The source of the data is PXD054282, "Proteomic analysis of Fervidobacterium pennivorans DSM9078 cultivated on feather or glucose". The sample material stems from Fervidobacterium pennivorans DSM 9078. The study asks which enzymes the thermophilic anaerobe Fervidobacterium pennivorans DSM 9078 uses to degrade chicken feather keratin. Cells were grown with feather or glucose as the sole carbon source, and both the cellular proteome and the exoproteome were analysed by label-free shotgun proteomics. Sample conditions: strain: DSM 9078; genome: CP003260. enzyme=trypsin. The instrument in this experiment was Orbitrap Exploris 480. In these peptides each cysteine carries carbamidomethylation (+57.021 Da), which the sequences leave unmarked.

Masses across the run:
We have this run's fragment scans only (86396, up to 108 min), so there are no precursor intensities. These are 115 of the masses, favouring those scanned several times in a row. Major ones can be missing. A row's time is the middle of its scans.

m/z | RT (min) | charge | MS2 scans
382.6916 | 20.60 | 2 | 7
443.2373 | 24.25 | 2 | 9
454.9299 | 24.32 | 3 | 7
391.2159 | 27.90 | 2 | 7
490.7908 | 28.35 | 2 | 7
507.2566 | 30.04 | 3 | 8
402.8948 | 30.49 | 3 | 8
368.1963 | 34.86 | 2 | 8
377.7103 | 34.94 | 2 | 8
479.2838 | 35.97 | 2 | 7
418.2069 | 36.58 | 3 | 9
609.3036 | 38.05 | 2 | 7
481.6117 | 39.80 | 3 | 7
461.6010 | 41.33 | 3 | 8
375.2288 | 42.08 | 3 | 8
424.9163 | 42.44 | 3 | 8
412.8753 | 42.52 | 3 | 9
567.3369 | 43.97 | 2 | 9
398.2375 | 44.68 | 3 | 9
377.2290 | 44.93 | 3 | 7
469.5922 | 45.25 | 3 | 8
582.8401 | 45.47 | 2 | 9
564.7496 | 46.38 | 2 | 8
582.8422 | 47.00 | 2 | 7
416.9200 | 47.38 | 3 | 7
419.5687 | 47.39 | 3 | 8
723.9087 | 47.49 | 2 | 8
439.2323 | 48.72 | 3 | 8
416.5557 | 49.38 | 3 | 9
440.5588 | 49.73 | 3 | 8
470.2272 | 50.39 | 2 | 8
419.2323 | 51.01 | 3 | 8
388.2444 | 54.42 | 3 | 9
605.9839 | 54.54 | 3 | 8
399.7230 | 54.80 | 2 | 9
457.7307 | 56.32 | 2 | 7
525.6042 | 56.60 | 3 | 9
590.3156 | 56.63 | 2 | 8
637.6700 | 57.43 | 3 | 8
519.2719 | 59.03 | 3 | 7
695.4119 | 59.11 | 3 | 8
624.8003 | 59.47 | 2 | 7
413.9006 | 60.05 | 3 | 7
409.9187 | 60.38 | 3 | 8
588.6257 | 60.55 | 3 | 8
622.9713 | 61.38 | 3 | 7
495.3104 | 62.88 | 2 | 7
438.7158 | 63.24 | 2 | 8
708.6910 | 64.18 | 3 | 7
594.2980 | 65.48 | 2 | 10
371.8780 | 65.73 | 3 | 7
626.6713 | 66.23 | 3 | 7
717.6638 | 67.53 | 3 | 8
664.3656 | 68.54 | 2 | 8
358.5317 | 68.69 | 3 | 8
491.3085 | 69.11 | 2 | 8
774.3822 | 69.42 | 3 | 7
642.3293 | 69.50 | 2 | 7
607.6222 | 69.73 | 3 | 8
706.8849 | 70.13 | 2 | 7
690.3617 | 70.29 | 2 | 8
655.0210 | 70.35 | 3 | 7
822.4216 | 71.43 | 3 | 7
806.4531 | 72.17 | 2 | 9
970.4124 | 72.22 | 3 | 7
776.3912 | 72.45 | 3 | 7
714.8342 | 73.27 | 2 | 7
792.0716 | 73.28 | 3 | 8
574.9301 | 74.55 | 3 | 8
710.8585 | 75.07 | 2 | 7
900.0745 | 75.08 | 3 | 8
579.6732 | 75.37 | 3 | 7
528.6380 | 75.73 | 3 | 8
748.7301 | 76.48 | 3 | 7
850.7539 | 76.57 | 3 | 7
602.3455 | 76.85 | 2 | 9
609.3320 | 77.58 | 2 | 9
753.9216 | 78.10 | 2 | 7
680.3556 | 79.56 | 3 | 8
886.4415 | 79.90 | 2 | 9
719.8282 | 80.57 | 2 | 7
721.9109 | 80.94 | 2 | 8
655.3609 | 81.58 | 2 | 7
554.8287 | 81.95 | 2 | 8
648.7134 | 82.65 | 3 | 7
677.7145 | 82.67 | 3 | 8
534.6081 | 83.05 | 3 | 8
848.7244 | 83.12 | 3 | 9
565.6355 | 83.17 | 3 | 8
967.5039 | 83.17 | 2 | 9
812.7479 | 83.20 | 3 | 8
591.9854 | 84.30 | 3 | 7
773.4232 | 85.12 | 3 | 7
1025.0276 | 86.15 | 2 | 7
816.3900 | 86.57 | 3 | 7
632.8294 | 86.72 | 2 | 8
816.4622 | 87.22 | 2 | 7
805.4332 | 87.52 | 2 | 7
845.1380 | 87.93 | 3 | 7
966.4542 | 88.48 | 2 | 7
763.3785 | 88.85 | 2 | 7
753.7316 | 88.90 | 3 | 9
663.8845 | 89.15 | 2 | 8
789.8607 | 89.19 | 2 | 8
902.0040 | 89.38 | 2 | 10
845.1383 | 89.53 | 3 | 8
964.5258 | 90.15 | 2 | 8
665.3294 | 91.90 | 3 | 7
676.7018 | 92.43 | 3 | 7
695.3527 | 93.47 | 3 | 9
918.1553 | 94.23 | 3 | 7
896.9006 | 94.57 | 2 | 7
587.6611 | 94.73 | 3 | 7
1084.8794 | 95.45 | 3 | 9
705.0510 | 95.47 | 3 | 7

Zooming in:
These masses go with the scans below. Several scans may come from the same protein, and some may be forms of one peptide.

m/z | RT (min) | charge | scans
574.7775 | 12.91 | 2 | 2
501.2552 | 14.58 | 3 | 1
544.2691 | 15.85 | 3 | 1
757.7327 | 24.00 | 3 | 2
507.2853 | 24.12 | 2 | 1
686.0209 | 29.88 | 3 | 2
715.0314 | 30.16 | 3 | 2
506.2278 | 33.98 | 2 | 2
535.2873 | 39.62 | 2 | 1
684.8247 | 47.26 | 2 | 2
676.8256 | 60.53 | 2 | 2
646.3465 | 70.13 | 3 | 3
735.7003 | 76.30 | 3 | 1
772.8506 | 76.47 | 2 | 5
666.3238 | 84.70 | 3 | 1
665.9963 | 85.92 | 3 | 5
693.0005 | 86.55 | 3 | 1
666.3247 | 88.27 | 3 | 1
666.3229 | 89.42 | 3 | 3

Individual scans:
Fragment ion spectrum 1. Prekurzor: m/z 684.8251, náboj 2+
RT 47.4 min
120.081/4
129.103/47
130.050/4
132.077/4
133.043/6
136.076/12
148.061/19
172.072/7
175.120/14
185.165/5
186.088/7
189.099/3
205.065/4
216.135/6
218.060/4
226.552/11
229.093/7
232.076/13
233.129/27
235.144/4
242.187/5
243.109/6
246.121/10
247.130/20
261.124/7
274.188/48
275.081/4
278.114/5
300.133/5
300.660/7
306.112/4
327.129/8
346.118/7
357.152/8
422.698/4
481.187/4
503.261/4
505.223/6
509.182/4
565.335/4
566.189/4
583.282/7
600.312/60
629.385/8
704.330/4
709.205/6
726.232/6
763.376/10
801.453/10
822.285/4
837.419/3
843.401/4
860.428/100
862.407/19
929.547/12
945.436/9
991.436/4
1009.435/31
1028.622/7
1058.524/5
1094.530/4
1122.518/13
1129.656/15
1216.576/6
Matched peaks: y1 +E (148.06), y2 +V (247.13), b2 +SK (216.14), b6 (704.33), b8 +TG (862.41), b9 +M[Oxidation] (1009.44), b9(2+) (505.22), b10 +I (1122.52), y1-H2O (130.05), b8-H2O(2+) (422.70), b9-CH4SO (945.44), b10-CH4SO (1058.52), a10 (1094.53)
Assignment: SKVEEMTGM[Oxidation]IVE
Confidence in the match: 98%

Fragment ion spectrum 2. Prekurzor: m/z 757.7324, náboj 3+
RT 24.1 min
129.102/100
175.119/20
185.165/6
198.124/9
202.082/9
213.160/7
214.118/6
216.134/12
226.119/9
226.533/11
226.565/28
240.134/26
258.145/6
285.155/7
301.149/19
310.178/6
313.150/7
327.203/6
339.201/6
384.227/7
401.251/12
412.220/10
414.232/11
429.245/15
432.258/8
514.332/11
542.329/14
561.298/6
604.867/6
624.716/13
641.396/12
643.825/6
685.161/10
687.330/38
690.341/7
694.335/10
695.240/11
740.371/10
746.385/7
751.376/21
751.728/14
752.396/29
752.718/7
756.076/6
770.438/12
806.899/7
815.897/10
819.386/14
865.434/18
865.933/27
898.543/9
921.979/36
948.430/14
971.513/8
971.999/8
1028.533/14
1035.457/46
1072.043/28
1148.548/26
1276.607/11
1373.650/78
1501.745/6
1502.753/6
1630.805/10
Matched peaks: y1 +R (175.12), y3 +KE (432.26), y4 +E (561.30), y5 +E (690.34), y6 +E (819.39), y7 +E (948.43), y8 +S (1035.46), y9 +L (1148.55), y10 +Q (1276.61), y11 +P (1373.65), y11(2+) (687.33), y12 +K (1501.75), y12(2+) (751.38), y13 +E (1630.81), y13(2+) (815.90), y14(2+) +V (865.43), y15(2+) +I (921.98), y16(2+) +V (971.51), y17(2+) +N (1028.53), y18(2+) +S (1072.04), b2 +KS (216.13), b4 +NV (429.25), b5 +I (542.33), b6 +V (641.40), b7 +E (770.44), b8 +K (898.54), y13-H2O(2+) (806.90), b2-H2O (198.12), b3-NH3 (313.15), b4-NH3 (412.22), a4 (401.25), a5 (514.33), precursor-H2O(3+) (751.73), int VI-CO (185.17), int SN (202.08), int VI (213.16), int NV (214.12), int PQ (226.12), int EK-H2O (240.13), int EK (258.15), int SNV (301.15), int NVI (327.20), int PQL (339.20), int SNVI (414.23), y14(2+) M+1 (865.93), y12 M+1 (1502.75)
Assignment: KSNVIVEKPQLSEEEEKER
Confidence in the match: 99%

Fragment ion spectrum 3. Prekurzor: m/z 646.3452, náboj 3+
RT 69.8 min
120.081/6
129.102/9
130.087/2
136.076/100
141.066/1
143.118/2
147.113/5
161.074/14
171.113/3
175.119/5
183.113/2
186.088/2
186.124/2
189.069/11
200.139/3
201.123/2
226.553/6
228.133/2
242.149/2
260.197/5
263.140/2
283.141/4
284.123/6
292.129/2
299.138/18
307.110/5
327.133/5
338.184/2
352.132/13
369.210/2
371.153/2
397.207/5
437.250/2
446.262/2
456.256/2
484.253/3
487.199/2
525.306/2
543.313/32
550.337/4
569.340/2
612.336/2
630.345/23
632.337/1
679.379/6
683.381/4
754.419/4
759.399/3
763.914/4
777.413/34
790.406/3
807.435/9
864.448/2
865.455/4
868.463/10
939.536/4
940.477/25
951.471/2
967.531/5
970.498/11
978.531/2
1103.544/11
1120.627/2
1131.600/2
Matched peaks: y1 +R (175.12), y2 +Y (338.18), y3 +V (437.25), y4 +I (550.34), y5 +E (679.38), y6 +Q (807.44), y7 +Y (970.50), b4 (456.26), b5 +I (569.34), b6 +N (683.38), b7 +A (754.42), b8 +N (868.46), b9 +V (967.53), y6-NH3 (790.41), a9 (939.54), imm(Y) (136.08)
Assignment: GRIEINANVYQEIVYR
Confidence in the match: 99%
Likely also present: GMYYFSPGELK [z=2] - y1 (147.11), b2 (189.07), y2 (260.20), b3 (352.13), y4 (446.26), y5 (543.31), y6 (630.35), y7 (777.41), y8 (940.48), y9 (1103.54)

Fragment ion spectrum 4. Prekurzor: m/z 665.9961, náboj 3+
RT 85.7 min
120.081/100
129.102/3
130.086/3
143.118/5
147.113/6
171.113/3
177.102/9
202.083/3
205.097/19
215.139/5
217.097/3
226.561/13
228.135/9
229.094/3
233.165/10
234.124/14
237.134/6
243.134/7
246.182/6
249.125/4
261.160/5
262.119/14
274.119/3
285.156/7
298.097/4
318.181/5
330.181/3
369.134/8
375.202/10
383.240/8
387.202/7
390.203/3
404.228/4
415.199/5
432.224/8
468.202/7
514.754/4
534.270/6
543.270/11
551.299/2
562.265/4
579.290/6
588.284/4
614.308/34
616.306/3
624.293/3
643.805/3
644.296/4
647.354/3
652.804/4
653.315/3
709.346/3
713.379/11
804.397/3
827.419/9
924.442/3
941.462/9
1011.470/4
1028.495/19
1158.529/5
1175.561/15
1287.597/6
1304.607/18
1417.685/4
Matched peaks: y1 +K (147.11), y2 +V (246.18), y3 +H (383.24), y4 +C (543.27), y5 +A (614.31), y6 +V (713.38), y7 +N (827.42), y8 +N (941.46), y9 +S (1028.50), y9(2+) (514.75), y10 +F (1175.56), y10(2+) (588.28), y11 +E (1304.61), y11(2+) (652.80), y12 +I (1417.69), y12(2+) (709.35), b2 +FG (205.10), b3 +L (318.18), b4 +N (432.22), b5 +F (579.29), y1-H2O (129.10), y1-NH3 (130.09), y8-NH3 (924.44), y9-NH3 (1011.47), y10-NH3 (1158.53), y11-H2O(2+) (643.81), y11-NH3(2+) (644.30), b4-NH3 (415.20), b5-NH3 (562.27), b7-NH3 (804.40), a2 (177.10), a4 (404.23), a5 (551.30), int GL-CO (143.12), int GL (171.11), int SN (202.08), int IE-CO (215.14), int LN (228.14), int NN (229.09), int FI-CO (233.17), int NF-CO (234.12), int HV (237.13), int IE (243.13), int FI (261.16), int NF (262.12), int GLN (285.16), int CH (298.10), int ACH (369.13), int LNF (375.20), int FIE (390.20), int VACH (468.20), imm(F) (120.08)
Assignment: FGLNFIEFSNNVACHVK
Confidence in the match: 99%

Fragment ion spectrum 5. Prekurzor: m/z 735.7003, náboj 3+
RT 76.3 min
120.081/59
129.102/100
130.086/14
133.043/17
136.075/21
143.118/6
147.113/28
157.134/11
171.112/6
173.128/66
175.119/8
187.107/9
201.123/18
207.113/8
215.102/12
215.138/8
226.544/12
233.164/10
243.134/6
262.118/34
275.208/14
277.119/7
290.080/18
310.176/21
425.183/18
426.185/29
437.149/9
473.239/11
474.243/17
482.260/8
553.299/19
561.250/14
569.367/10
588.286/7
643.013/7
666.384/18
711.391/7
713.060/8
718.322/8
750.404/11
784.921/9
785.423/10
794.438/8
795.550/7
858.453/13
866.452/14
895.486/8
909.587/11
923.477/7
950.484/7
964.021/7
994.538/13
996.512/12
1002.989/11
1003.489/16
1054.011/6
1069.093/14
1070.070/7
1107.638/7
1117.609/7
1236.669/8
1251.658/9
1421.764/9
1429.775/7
Matched peaks: y1 +K (147.11), y2 +K (275.21), y11 (1251.66), y13 +GL (1421.76), y13(2+) (711.39), y14(2+) +F (784.92), y15(2+) +F (858.45), y17(2+) +CE (1002.99), b2 +TV (201.12), y1-H2O (129.10), y1-NH3 (130.09), y10-NH3(2+) (553.30), a2 (173.13), int CEF (437.15), imm(F) (120.08), imm(C(cam)) (133.04), y14(2+) M+1 (785.42), y17(2+) M+1 (1003.49)
Assignment: TVCEFFGLEDAEKAVSFKK
Confidence in the match: 90%

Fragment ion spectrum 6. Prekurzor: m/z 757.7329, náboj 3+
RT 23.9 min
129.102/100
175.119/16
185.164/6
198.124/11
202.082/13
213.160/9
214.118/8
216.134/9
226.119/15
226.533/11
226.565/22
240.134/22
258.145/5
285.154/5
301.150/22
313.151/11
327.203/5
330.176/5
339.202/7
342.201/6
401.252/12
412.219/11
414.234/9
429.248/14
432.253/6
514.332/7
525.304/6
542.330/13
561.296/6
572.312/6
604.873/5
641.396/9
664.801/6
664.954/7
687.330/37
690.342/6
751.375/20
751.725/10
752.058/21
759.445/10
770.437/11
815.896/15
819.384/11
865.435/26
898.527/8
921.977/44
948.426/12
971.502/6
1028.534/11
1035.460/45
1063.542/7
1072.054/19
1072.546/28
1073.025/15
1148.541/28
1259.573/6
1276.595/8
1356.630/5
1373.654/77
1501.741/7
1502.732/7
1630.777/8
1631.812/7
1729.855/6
Same precursor as scan 2 and at about the same time. Recurring here: scan 2's y12(2+), y13, y13(2+), y14(2+), y15(2+), y16(2+), y17(2+) and y18(2+).
Matched peaks: y1 +R (175.12), y3 +KE (432.25), y4 +E (561.30), y5 +E (690.34), y6 +E (819.38), y7 +E (948.43), y8 +S (1035.46), y9 +L (1148.54), y10 +Q (1276.60), y11 +P (1373.65), y11(2+) (687.33), y12 +K (1501.74), y12(2+) (751.38), y13 +E (1630.78), y13(2+) (815.90), y14 +V (1729.86), y14(2+) (865.44), y15(2+) +I (921.98), y16(2+) +V (971.50), y17(2+) +N (1028.53), y18(2+) +S (1072.05), b2 +KS (216.13), b3 +N (330.18), b4 +V (429.25), b5 +I (542.33), b6 +V (641.40), b7 +E (770.44), b8 +K (898.53), y10-NH3 (1259.57), y11-NH3 (1356.63), y18-NH3(2+) (1063.54), b2-H2O (198.12), b3-NH3 (313.15), b4-NH3 (412.22), b5-NH3 (525.30), a4 (401.25), a5 (514.33), precursor-H2O(3+) (751.73), precursor-NH3(3+) (752.06), int VI-CO (185.16), int SN (202.08), int VI (213.16), int NV (214.12), int PQ (226.12), int EK-H2O (240.13), int EK (258.15), int SNV (301.15), int NVI (327.20), int PQL (339.20), int IVE (342.20), int SNVI (414.23), y18(2+) M+1 (1072.55), y12 M+1 (1502.73)
Assignment: KSNVIVEKPQLSEEEEKER
Confidence in the match: 99%

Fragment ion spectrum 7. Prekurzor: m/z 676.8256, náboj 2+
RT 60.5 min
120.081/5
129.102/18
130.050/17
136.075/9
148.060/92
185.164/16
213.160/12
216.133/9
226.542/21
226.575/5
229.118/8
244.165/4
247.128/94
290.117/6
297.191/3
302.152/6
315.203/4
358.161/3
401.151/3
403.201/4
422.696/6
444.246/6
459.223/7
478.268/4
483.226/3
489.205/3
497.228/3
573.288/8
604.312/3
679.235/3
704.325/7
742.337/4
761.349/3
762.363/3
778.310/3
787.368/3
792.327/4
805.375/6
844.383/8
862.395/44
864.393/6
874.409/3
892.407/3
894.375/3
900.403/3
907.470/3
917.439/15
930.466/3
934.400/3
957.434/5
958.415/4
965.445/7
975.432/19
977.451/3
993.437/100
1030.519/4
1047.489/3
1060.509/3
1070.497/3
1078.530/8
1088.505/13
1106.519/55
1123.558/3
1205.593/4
Relative to scan 1, the neutral mass is about 16.00 Da lighter. Recurring here: that scan's b2, b6, b8, y1 and y2. Moved by the same mass, divided by the ion's charge: that scan's b9 to 993.44, b9(2+) to 497.23, b10 to 1106.52.
Matched peaks: y1 +E (148.06), y2 +V (247.13), b2 +SK (216.13), b3 +V (315.20), b4 +E (444.25), b5 +E (573.29), b6 +M (704.33), b7 +T (805.38), b8 +G (862.40), b9 +M (993.44), b9(2+) (497.23), b10 +I (1106.52), b11 +V (1205.59), y1-H2O (130.05), y2-H2O (229.12), b3-H2O (297.19), b7-H2O (787.37), b8-H2O (844.38), b8-H2O(2+) (422.70), b9-H2O (975.43), b10-H2O (1088.51), a9 (965.45), a10 (1078.53), int IV-CO (185.16), int IV (213.16), int MTG (290.12), int GMI (302.15), int VEE (358.16), int TGMI (403.20)
Assignment: SKVEEMTGMIVE
Confidence in the match: 99%

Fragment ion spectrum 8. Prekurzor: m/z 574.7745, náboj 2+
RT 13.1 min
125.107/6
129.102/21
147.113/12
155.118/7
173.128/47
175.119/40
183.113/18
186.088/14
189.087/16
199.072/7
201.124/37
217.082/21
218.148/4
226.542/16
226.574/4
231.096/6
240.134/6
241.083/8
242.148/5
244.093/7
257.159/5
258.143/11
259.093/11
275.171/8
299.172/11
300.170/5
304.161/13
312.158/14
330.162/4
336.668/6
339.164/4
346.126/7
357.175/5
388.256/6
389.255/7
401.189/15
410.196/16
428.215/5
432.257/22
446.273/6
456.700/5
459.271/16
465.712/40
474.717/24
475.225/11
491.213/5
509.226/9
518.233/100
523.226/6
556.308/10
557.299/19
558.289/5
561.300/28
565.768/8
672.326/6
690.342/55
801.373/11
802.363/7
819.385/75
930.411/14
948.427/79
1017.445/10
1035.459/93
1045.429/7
Against scan 2, the neutral mass is about 1122.64 Da lighter. Recurring here: that scan's y1, y3, y4, y5, y6, y7 and y8. Moved by the same mass, divided by the ion's charge: that scan's y16(2+) to 410.20 (y6(2+) here).
Matched peaks: y1 +R (175.12), y2 +E (304.16), y3 +K (432.26), y4 +E (561.30), y5 +E (690.34), y6 +E (819.39), y6(2+) (410.20), y7 +E (948.43), y7(2+) (474.72), y8 +S (1035.46), y8(2+) (518.23), b2 +LS (201.12), b3 +E (330.16), y5-H2O (672.33), y5-H2O(2+) (336.67), y6-H2O (801.37), y6-NH3 (802.36), y6-H2O(2+) (401.19), y7-H2O (930.41), y7-H2O(2+) (465.71), y8-H2O (1017.45), y8-H2O(2+) (509.23), b2-H2O (183.11), b3-H2O (312.16), a2 (173.13), precursor-H2O(2+) (565.77), int SE-CO (189.09), int SE-H2O (199.07), int SE (217.08), int EE-CO (231.10), int EK-H2O (240.13), int EE-H2O (241.08), int EK (258.14), int EE (259.09), int SEE (346.13)
Assignment: LSEEEEKER
Confidence in the match: 99%

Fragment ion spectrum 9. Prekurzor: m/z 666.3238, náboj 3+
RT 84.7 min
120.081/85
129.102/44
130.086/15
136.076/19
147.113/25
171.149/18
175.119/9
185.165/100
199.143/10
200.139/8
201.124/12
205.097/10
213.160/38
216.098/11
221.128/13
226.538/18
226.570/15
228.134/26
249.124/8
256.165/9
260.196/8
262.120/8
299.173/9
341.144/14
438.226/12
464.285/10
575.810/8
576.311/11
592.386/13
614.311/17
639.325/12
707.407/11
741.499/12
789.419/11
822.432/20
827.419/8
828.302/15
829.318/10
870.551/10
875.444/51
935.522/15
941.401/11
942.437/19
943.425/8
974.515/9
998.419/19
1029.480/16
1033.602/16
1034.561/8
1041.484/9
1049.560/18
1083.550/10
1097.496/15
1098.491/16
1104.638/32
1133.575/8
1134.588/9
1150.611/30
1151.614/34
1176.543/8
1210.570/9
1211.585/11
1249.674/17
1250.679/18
Relative to scan 4, the neutral mass is about 0.98 Da heavier. Shared peaks include that scan's b2, y1, y5 and y7. Shifted by that mass: scan 4's y8 to 942.44, y9 to 1029.48, y10 to 1176.54.
Matched peaks: y1 +K (147.11), y5 (614.31), y7 +NV (827.42), y8 +N[Deamidated] (942.44), y9 +S (1029.48), y10 +F (1176.54), b2 +FG (205.10), y1-H2O (129.10), y1-NH3 (130.09), imm(F) (120.08)
Assignment: FGLNFIEFSN[Deamidated]NVACHVK
Confidence in the match: 85%

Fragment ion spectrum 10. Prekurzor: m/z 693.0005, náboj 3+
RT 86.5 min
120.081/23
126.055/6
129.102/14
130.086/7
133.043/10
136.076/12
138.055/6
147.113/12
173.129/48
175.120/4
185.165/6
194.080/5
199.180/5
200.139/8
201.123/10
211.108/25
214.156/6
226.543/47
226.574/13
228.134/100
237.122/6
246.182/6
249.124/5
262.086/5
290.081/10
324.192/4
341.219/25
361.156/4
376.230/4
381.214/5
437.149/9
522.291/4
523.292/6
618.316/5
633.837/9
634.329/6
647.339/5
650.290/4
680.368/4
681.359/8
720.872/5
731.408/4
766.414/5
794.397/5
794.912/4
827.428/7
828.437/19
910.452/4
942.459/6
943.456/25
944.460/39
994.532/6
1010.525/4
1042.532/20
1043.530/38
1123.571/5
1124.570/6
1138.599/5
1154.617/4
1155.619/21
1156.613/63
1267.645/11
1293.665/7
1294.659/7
Compared with scan 5, the neutral mass is about 128.10 Da lighter. Recurring here: that scan's b2 and y1. Moved by the same mass, divided by the ion's charge: scan 5's y11 to 1123.57 (y10 here), y13 to 1293.67 (y12 here), y13(2+) to 647.34 (y12(2+) here), y14(2+) to 720.87 (y13(2+) here), y15(2+) to 794.40 (y14(2+) here).
Matched peaks: y1 +K (147.11), y3 +SF (381.21), y9 (994.53), y10 +E (1123.57), y12 +GL (1293.67), y12(2+) (647.34), y13(2+) +F (720.87), y14(2+) +F (794.40), b2 +TV (201.12), b3 +C (361.16), y1-H2O (129.10), y1-NH3 (130.09), a2 (173.13), imm(F) (120.08), imm(C(cam)) (133.04), y10 M+1 (1124.57), y12 M+1 (1294.66)
Assignment: TVCEFFGLEDAEKAVSFK
Confidence in the match: 99%

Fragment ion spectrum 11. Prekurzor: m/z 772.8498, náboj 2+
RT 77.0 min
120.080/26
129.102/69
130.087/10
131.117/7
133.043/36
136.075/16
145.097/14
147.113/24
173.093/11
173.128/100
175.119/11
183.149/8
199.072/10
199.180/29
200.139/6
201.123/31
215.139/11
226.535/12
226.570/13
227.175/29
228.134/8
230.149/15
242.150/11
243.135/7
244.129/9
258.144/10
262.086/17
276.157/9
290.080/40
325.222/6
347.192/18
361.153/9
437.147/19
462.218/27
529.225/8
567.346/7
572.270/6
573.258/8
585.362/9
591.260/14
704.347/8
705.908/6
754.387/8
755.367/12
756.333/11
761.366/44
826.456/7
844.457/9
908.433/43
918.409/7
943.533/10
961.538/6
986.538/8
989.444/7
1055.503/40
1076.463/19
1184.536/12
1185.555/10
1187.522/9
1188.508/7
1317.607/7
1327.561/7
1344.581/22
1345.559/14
Compared with scan 10, the neutral mass is about 532.29 Da lighter. Recurring here: scan 10's b2, b3 and y1. Moved by the same mass: scan 10's y12 to 761.37 (y7 here).
Matched peaks: y1 +K (147.11), y2 +E (276.16), y3 +A (347.19), y4 +D (462.22), y5 +E (591.26), y6 +L (704.35), y7 +G (761.37), y8 +F (908.43), y9 +F (1055.50), y10 +E (1184.54), y11 +C (1344.58), b2 +TV (201.12), b3 +C (361.15), y1-H2O (129.10), y1-NH3 (130.09), y2-H2O (258.14), y5-H2O (573.26), y11-NH3 (1327.56), a2 (173.13), int LE-CO (215.14), int LE (243.14), int CE-CO (262.09), int CE (290.08), int CEF (437.15), imm(F) (120.08), imm(C(cam)) (133.04)
Assignment: TVCEFFGLEDAEK
Confidence in the match: 99%

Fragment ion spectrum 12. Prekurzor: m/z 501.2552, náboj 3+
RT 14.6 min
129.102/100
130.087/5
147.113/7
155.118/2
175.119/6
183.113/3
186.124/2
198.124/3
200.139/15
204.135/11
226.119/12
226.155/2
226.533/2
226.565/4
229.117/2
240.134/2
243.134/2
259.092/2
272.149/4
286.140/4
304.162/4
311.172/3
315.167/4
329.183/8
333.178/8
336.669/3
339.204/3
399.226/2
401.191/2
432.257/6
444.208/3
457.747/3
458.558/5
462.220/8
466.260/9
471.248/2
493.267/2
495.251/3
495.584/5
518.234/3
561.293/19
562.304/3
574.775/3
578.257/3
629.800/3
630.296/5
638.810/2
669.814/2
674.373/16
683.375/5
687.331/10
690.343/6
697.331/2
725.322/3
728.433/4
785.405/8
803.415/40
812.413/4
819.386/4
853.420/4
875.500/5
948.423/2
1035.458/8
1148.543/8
Against scan 8, this peptide measures about 353.21 Da heavier. Shared peaks include scan 8's y1, y2, y3, y5, y6, y7, y8 and y8(2+). Shifted by that mass: that scan's b3 to 683.38 (b6 here).
Matched peaks: y1 +R (175.12), y2 +E (304.16), y3 +K (432.26), y5 +EE (690.34), y6 +E (819.39), y7 +E (948.42), y8 +S (1035.46), y8(2+) (518.23), y9 +L (1148.54), y9(2+) (574.78), y10(2+) +Q (638.81), y11(2+) +P (687.33), y11(3+) (458.56), b2 +KP (226.16), b6 (683.38), b7 +E (812.41), y4-H2O(2+) (272.15), y5-H2O(2+) (336.67), y6-H2O(2+) (401.19), y10-H2O(2+) (629.80), y10-NH3(2+) (630.30), precursor-H2O(3+) (495.25), precursor-NH3(3+) (495.58), int QLS-H2O (311.17), int QLS (329.18), int PQL (339.20)
Assignment: KPQLSEEEEKER
Confidence in the match: 99%

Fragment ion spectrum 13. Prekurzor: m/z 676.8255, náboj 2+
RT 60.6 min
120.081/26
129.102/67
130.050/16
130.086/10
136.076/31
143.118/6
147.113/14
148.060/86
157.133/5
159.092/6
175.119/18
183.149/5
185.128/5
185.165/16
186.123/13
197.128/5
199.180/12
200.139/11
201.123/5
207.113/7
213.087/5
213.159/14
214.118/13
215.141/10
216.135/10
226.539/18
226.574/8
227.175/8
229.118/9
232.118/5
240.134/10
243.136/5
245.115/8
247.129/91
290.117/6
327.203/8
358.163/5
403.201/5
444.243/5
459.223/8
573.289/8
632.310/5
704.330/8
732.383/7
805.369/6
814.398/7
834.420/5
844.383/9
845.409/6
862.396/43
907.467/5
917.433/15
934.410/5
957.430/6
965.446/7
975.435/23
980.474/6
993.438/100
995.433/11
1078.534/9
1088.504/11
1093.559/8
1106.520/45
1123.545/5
Same precursor as scan 7 and at about the same time. Recurring here: scan 7's b5, b6, b7, b8, b9, b10, y1 and y2.
Matched peaks: y1 +E (148.06), y2 +V (247.13), b2 +SK (216.14), b4 +VE (444.24), b5 +E (573.29), b6 +M (704.33), b7 +T (805.37), b8 +G (862.40), b9 +M (993.44), b10 +I (1106.52), y1-H2O (130.05), y2-H2O (229.12), b8-H2O (844.38), b9-H2O (975.44), b10-H2O (1088.50), a9 (965.45), a10 (1078.53), int IV-CO (185.17), int IV (213.16), int MTG (290.12), int VEE (358.16), int TGMI (403.20)
Assignment: SKVEEMTGMIVE
Confidence in the match: 99%

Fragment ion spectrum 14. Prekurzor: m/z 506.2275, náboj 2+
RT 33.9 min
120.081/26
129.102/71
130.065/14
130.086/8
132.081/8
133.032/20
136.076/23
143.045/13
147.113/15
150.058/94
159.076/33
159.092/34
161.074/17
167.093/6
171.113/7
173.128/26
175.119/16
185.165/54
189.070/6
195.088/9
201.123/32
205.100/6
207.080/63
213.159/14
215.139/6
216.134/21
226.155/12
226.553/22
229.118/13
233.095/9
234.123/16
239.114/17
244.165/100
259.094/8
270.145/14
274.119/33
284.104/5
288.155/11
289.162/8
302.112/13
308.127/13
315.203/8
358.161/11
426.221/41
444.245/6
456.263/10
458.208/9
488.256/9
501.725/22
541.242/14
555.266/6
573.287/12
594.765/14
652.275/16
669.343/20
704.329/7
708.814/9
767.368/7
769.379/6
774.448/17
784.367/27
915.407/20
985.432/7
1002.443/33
Relative to scan 13, the neutral mass is about 341.20 Da lighter. Shared peaks include scan 13's b2, b4, b5 and b6.
Matched peaks: y1 +M (150.06), y2 +G (207.08), y3 +T (308.13), b2 +SK (216.13), b3 +V (315.20), b4 +E (444.25), b5 +E (573.29), b6 +M (704.33), y2-H2O (189.07)
Assignment: SKVEEMTGM
Confidence in the match: 99%

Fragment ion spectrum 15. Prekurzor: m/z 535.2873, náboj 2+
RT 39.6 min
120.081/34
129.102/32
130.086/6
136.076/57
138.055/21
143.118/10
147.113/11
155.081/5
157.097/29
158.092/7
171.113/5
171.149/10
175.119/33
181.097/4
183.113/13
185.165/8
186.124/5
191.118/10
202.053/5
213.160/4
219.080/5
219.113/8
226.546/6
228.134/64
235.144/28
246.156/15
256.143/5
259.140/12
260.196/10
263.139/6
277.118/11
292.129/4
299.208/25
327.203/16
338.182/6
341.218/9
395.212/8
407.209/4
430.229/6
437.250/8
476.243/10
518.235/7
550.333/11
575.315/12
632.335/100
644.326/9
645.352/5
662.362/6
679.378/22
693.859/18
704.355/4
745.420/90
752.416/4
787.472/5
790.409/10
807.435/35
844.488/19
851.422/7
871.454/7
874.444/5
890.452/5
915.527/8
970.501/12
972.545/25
Relative to scan 3, this peptide measures about 867.45 Da lighter. The peaks in common include that scan's y1, y2, y3, y4, y5, y6 and y7.
Matched peaks: y1 +R (175.12), y2 +Y (338.18), y3 +V (437.25), y4 +I (550.33), y5 +E (679.38), y6 +Q (807.44), y7 +Y (970.50), b2 +VY (263.14), y1-NH3 (158.09), y6-NH3 (790.41), y6-H2O(2+) (395.21), a2 (235.14), imm(Y) (136.08)
Assignment: VYQEIVYR
Confidence in the match: 99%

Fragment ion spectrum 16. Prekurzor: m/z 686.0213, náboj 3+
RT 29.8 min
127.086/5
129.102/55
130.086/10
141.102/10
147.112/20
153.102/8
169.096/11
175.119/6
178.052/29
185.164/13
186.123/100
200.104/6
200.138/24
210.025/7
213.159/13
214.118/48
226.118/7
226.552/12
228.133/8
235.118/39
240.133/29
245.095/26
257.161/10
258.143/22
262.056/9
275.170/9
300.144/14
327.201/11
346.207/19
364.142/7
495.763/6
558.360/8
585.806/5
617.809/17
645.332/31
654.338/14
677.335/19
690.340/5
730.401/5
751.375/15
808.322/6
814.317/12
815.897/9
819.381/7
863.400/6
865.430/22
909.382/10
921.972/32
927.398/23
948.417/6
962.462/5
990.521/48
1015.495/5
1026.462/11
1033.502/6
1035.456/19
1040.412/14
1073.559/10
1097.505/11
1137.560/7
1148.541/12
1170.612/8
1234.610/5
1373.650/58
Against scan 2, this peptide measures about 215.13 Da lighter. Shared peaks include scan 2's y7, y8, y9, y11, y12(2+), y13(2+), y14(2+) and y15(2+). Moved by the same mass: scan 2's b4 to 214.12 (b2 here), b5 to 327.20 (b3 here).
Matched peaks: y1 +R (175.12), y5 (690.34), y6 +E (819.38), y7 +E (948.42), y8 +S (1035.46), y9 +L (1148.54), y11 +PQ (1373.65), y12(2+) +K (751.38), y13(2+) +E (815.90), y14(2+) +V (865.43), y15(2+) +I (921.97), b2 +NV (214.12), b3 +I (327.20), a2 (186.12)
Assignment: NVIVEKPQLSEEEEKER
Confidence in the match: 99%

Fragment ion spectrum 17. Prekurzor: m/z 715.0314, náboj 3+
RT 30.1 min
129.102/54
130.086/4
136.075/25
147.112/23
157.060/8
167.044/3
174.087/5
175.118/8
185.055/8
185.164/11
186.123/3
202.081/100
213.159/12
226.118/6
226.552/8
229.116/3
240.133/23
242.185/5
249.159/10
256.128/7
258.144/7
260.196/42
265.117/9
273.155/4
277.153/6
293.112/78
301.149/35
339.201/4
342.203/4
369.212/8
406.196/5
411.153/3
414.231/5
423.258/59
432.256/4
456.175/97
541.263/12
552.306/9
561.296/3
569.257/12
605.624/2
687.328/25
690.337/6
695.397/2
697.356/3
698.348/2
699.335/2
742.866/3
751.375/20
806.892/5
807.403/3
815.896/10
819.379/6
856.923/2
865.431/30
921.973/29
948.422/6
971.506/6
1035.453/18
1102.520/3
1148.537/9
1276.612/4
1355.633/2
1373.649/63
Compared with scan 16, this peptide measures about 87.03 Da heavier. The peaks in common include that scan's y7, y8, y9, y11, y12(2+), y13(2+), y14(2+) and y15(2+). Moved by the same mass: scan 16's b2 to 301.15 (b3 here), b3 to 414.23 (b4 here).
Matched peaks: y1 +R (175.12), y3 +KE (432.26), y4 +E (561.30), y5 +E (690.34), y6 +E (819.38), y7 +E (948.42), y8 +S (1035.45), y9 +L (1148.54), y11 +PQ (1373.65), y11(2+) (687.33), y12(2+) +K (751.38), y13(2+) +E (815.90), y14(2+) +V (865.43), y15(2+) +I (921.97), y16(2+) +V (971.51), b2 +SN (202.08), b3 +V (301.15), b4 +I (414.23), y11-H2O (1355.63), y12-NH3(2+) (742.87), y13-H2O(2+) (806.89), y14-NH3(2+) (856.92), b2-NH3 (185.06), a2 (174.09), a3 (273.16), int VI-CO (185.16), int VI (213.16), int PQ (226.12), int VE (229.12), int EK-H2O (240.13), int EK (258.14), int PQL (339.20), int IVE (342.20)
Assignment: SNVIVEKPQLSEEEEKER
Confidence in the match: 99%

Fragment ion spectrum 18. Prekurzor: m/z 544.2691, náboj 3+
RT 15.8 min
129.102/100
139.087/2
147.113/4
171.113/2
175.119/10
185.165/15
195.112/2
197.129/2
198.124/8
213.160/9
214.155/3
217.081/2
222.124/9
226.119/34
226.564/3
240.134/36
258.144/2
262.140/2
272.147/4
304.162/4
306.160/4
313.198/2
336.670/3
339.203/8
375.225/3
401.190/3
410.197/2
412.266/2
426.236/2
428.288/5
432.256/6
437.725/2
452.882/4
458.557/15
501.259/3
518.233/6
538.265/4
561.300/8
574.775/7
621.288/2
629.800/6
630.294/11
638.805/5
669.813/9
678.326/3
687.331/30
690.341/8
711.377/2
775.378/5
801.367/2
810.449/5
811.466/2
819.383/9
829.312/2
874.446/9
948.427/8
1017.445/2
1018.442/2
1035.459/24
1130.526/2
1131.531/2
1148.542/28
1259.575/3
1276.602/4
Relative to scan 12, the neutral mass is about 129.04 Da heavier. Shared peaks include that scan's y7, y8, y8(2+), y9, y9(2+), y10(2+), y11(2+) and y11(3+).
Matched peaks: y1 +R (175.12), y2 +E (304.16), y3 +K (432.26), y4 +E (561.30), y5 +E (690.34), y6 +E (819.38), y6(2+) (410.20), y7 +E (948.43), y8 +S (1035.46), y8(2+) (518.23), y9 +L (1148.54), y9(2+) (574.78), y10 +Q (1276.60), y10(2+) (638.81), y11(2+) +P (687.33), y11(3+) (458.56), b2 +EK (258.14), y4-H2O(2+) (272.15), y5-H2O(2+) (336.67), y6-H2O (801.37), y6-H2O(2+) (401.19), y8-H2O (1017.45), y8-NH3 (1018.44), y9-H2O (1130.53), y10-NH3 (1259.58), y10-H2O(2+) (629.80), y10-NH3(2+) (630.29), y11-H2O(2+) (678.33), b2-H2O (240.13), precursor-H2O(3+) (538.27), int PQ-CO (198.12), int SE (217.08), int PQ (226.12), int PQL (339.20), int PQLS (426.24), y9-H2O M+1 (1131.53)
Assignment: EKPQLSEEEEKER
Confidence in the match: 99%

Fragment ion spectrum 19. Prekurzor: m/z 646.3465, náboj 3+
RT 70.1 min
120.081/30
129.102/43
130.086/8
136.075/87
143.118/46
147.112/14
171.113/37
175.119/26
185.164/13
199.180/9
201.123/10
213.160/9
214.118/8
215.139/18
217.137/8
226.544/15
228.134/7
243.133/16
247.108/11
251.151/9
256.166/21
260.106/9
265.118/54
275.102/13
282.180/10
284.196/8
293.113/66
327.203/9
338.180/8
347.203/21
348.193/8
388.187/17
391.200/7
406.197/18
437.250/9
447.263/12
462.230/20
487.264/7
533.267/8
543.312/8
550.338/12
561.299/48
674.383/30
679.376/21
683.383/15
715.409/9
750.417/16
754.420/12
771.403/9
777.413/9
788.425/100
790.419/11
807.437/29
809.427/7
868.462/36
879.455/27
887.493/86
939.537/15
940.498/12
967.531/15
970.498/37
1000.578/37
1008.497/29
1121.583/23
Same precursor as scan 3 and at about the same time. Shared peaks include scan 3's b9, y1, y2, y3, y4, y5, y6 and y7.
Matched peaks: y1 +R (175.12), y2 +Y (338.18), y3 +V (437.25), y4 +I (550.34), y5 +E (679.38), y6 +Q (807.44), y7 +Y (970.50), y15(2+) (940.50), b6 (683.38), b7 +A (754.42), b8 +N (868.46), b9 +V (967.53), a9 (939.54), int VYQ (391.20), imm(Y) (136.08)
Assignment: GRIEINANVYQEIVYR
Confidence in the match: 99%
Likely also present: EYIVNIVDATR [z=2] - b2 (293.11), y3 (347.20), b3 (406.20), y4 (462.23), y5 (561.30), y6 (674.38), y7 (788.43), y8 (887.49), y9 (1000.58)

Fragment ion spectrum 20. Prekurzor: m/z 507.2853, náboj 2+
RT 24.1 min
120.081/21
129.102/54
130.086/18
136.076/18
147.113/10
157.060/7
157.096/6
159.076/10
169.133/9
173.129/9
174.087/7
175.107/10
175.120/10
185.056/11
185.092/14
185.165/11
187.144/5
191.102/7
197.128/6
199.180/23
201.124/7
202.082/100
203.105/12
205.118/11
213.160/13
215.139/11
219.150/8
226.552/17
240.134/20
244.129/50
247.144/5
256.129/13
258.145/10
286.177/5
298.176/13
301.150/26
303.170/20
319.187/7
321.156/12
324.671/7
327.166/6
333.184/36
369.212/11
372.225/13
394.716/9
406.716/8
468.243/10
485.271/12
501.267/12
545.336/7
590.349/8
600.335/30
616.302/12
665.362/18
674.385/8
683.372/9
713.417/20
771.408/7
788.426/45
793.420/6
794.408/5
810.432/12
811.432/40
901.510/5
Relative to scan 17, this peptide measures about 1129.52 Da lighter. The peaks in common include scan 17's b2 and b3. Shifted by that mass: scan 17's y11 to 244.13 (y2 here).
Matched peaks: y2 +PQ (244.13), y3 +K (372.23), y4 +E (501.27), y5 +V (600.34), y6 +I (713.42), b2 +SN (202.08), b3 +V (301.15), b2-NH3 (185.06), a2 (174.09)
Assignment: SNVIVEKPQ
Confidence in the match: 99%

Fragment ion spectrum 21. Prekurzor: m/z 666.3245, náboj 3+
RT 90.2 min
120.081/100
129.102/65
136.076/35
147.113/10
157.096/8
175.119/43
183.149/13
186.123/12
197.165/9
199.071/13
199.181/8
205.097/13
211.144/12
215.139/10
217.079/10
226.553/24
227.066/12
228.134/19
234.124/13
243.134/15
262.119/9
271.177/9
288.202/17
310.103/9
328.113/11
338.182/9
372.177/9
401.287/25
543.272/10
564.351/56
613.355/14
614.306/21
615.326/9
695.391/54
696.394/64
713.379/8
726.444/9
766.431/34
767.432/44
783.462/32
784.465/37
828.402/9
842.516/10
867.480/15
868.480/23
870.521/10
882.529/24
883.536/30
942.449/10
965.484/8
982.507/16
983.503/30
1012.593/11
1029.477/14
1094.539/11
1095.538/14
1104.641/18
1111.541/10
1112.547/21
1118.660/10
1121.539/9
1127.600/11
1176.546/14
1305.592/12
The same precursor as scan 9, but 6 min later. A modification may sit on another residue here, which would move the fragments between the two sites. Recurring here: that scan's b2, y1, y5, y8, y9 and y10.
Matched peaks: y1 +K (147.11), y4 +CHV (543.27), y5 +A (614.31), y6 +V (713.38), y7 +N[Deamidated] (828.40), y8 +N (942.45), y9 +S (1029.48), y10 +F (1176.55), y11 +E (1305.59), b2 +FG (205.10), y1-H2O (129.10), imm(F) (120.08)
Assignment: FGLNFIEFSNN[Deamidated]VACHVK
Confidence in the match: 95%

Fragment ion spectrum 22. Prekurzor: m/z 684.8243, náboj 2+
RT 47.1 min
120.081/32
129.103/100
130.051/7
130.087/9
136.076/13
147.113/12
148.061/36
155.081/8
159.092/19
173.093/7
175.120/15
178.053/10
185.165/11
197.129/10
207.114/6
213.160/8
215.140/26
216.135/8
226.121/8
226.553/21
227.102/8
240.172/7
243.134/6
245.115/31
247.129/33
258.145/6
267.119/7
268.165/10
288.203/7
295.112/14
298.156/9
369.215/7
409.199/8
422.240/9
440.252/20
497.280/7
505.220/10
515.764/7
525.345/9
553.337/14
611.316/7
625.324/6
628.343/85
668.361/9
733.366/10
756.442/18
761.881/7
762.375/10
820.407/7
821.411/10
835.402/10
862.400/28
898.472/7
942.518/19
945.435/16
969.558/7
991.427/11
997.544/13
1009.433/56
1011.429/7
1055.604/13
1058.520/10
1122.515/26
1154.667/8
The same precursor as scan 1 and at about the same time. Shared peaks include that scan's b2, b8, b9, b9(2+), b10, y1 and y2.
Matched peaks: y1 +E (148.06), y2 +V (247.13), b2 +SK (216.14), b8 (862.40), b9 +M[Oxidation] (1009.43), b9(2+) (505.22), b10 +I (1122.52), y1-H2O (130.05), b9-CH4SO (945.44), b9-H2O (991.43), b10-CH4SO (1058.52)
Assignment: SKVEEMTGM[Oxidation]IVE
Confidence in the match: 55%
Not ruled out: SKVEEM[Oxidation]TGMIVE (prob. 5%)
Same sequence; the site is what is uncertain.

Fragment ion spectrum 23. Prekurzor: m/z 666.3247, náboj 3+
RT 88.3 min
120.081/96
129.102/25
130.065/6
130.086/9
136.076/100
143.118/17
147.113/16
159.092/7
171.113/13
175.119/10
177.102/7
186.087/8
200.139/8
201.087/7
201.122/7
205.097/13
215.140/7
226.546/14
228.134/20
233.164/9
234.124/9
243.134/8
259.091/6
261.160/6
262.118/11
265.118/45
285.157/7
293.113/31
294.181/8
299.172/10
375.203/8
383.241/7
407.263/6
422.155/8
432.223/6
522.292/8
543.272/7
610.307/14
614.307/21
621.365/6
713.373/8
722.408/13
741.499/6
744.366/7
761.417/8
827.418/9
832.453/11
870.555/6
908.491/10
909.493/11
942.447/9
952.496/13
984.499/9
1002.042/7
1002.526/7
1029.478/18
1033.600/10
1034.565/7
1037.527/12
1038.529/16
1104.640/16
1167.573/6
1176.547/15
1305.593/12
The same precursor as scan 21, but 2 min earlier. A modification may sit on another residue here, which would move the fragments between the two sites. Recurring here: that scan's y1, y4, y5, y6, y8, y9, y10 and y11.
Matched peaks: y1 +K (147.11), y3 +HV (383.24), y4 +C (543.27), y5 +A (614.31), y6 +V (713.37), y7 +N (827.42), y8 +N[Deamidated] (942.45), y9 +S (1029.48), y10 +F (1176.55), y11 +E (1305.59), b2 +FG (205.10), b4 +LN (432.22), y1-H2O (129.10), y1-NH3 (130.09), a2 (177.10), int GLN (285.16), int LNF (375.20), imm(F) (120.08)
Assignment: FGLNFIEFSN[Deamidated]NVACHVK
Confidence in the match: 95%
Not ruled out: FGLNFIEFSNN[Deamidated]VACHVK (prob. 5%)
Same sequence; the site is what is uncertain.

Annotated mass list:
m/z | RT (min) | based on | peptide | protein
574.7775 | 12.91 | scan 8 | LSEEEEKER | Asp23/Gls24 family envelope stress response protein (H9UBX1)
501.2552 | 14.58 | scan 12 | KPQLSEEEEKER | Asp23/Gls24 family envelope stress response protein (H9UBX1)
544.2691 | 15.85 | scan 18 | EKPQLSEEEEKER | Asp23/Gls24 family envelope stress response protein (H9UBX1)
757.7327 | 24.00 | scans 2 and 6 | KSNVIVEKPQLSEEEEKER | Asp23/Gls24 family envelope stress response protein (H9UBX1)
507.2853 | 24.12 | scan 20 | SNVIVEKPQ | Asp23/Gls24 family envelope stress response protein (H9UBX1)
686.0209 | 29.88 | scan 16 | NVIVEKPQLSEEEEKER | Asp23/Gls24 family envelope stress response protein (H9UBX1)
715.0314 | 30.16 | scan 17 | SNVIVEKPQLSEEEEKER | Asp23/Gls24 family envelope stress response protein (H9UBX1)
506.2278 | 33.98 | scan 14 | SKVEEMTGM | Asp23/Gls24 family envelope stress response protein (H9UBX1)
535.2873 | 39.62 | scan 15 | VYQEIVYR | Asp23/Gls24 family envelope stress response protein (H9UBX1)
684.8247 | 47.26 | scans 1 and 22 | SKVEEMTGM[Oxidation]IVE | Asp23/Gls24 family envelope stress response protein (H9UBX1)
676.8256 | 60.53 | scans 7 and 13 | SKVEEMTGMIVE | Asp23/Gls24 family envelope stress response protein (H9UBX1)
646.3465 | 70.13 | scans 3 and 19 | GRIEINANVYQEIVYR | Asp23/Gls24 family envelope stress response protein (H9UBX1)
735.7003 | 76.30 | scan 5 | TVCEFFGLEDAEKAVSFKK | Asp23/Gls24 family envelope stress response protein (H9UBX1)
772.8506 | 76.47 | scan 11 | TVCEFFGLEDAEK | Asp23/Gls24 family envelope stress response protein (H9UBX1)
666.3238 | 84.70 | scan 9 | FGLNFIEFSN[Deamidated]NVACHVK | Asp23/Gls24 family envelope stress response protein (H9UBX1)
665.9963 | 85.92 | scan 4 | FGLNFIEFSNNVACHVK | Asp23/Gls24 family envelope stress response protein (H9UBX1)
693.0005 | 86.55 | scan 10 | TVCEFFGLEDAEKAVSFK | Asp23/Gls24 family envelope stress response protein (H9UBX1)
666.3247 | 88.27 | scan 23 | FGLNFIEFSN[Deamidated]NVACHVK (site uncertain) | Asp23/Gls24 family envelope stress response protein (H9UBX1)
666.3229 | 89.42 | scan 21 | FGLNFIEFSNN[Deamidated]VACHVK | Asp23/Gls24 family envelope stress response protein (H9UBX1)

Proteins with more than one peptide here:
- Scans 1, 2, 3, 4, 5, 6, 7, 8, 9, 10, 11, 12, 13, 14, 15, 16, 17, 18, 19, 20, 21 and 23: 15 peptides of Asp23/Gls24 family envelope stress response protein (Ferpe_0903, H9UBX1). These scans cover residues 2-54 and 65-93 of its 109 residues. Scan 22 may belong here too.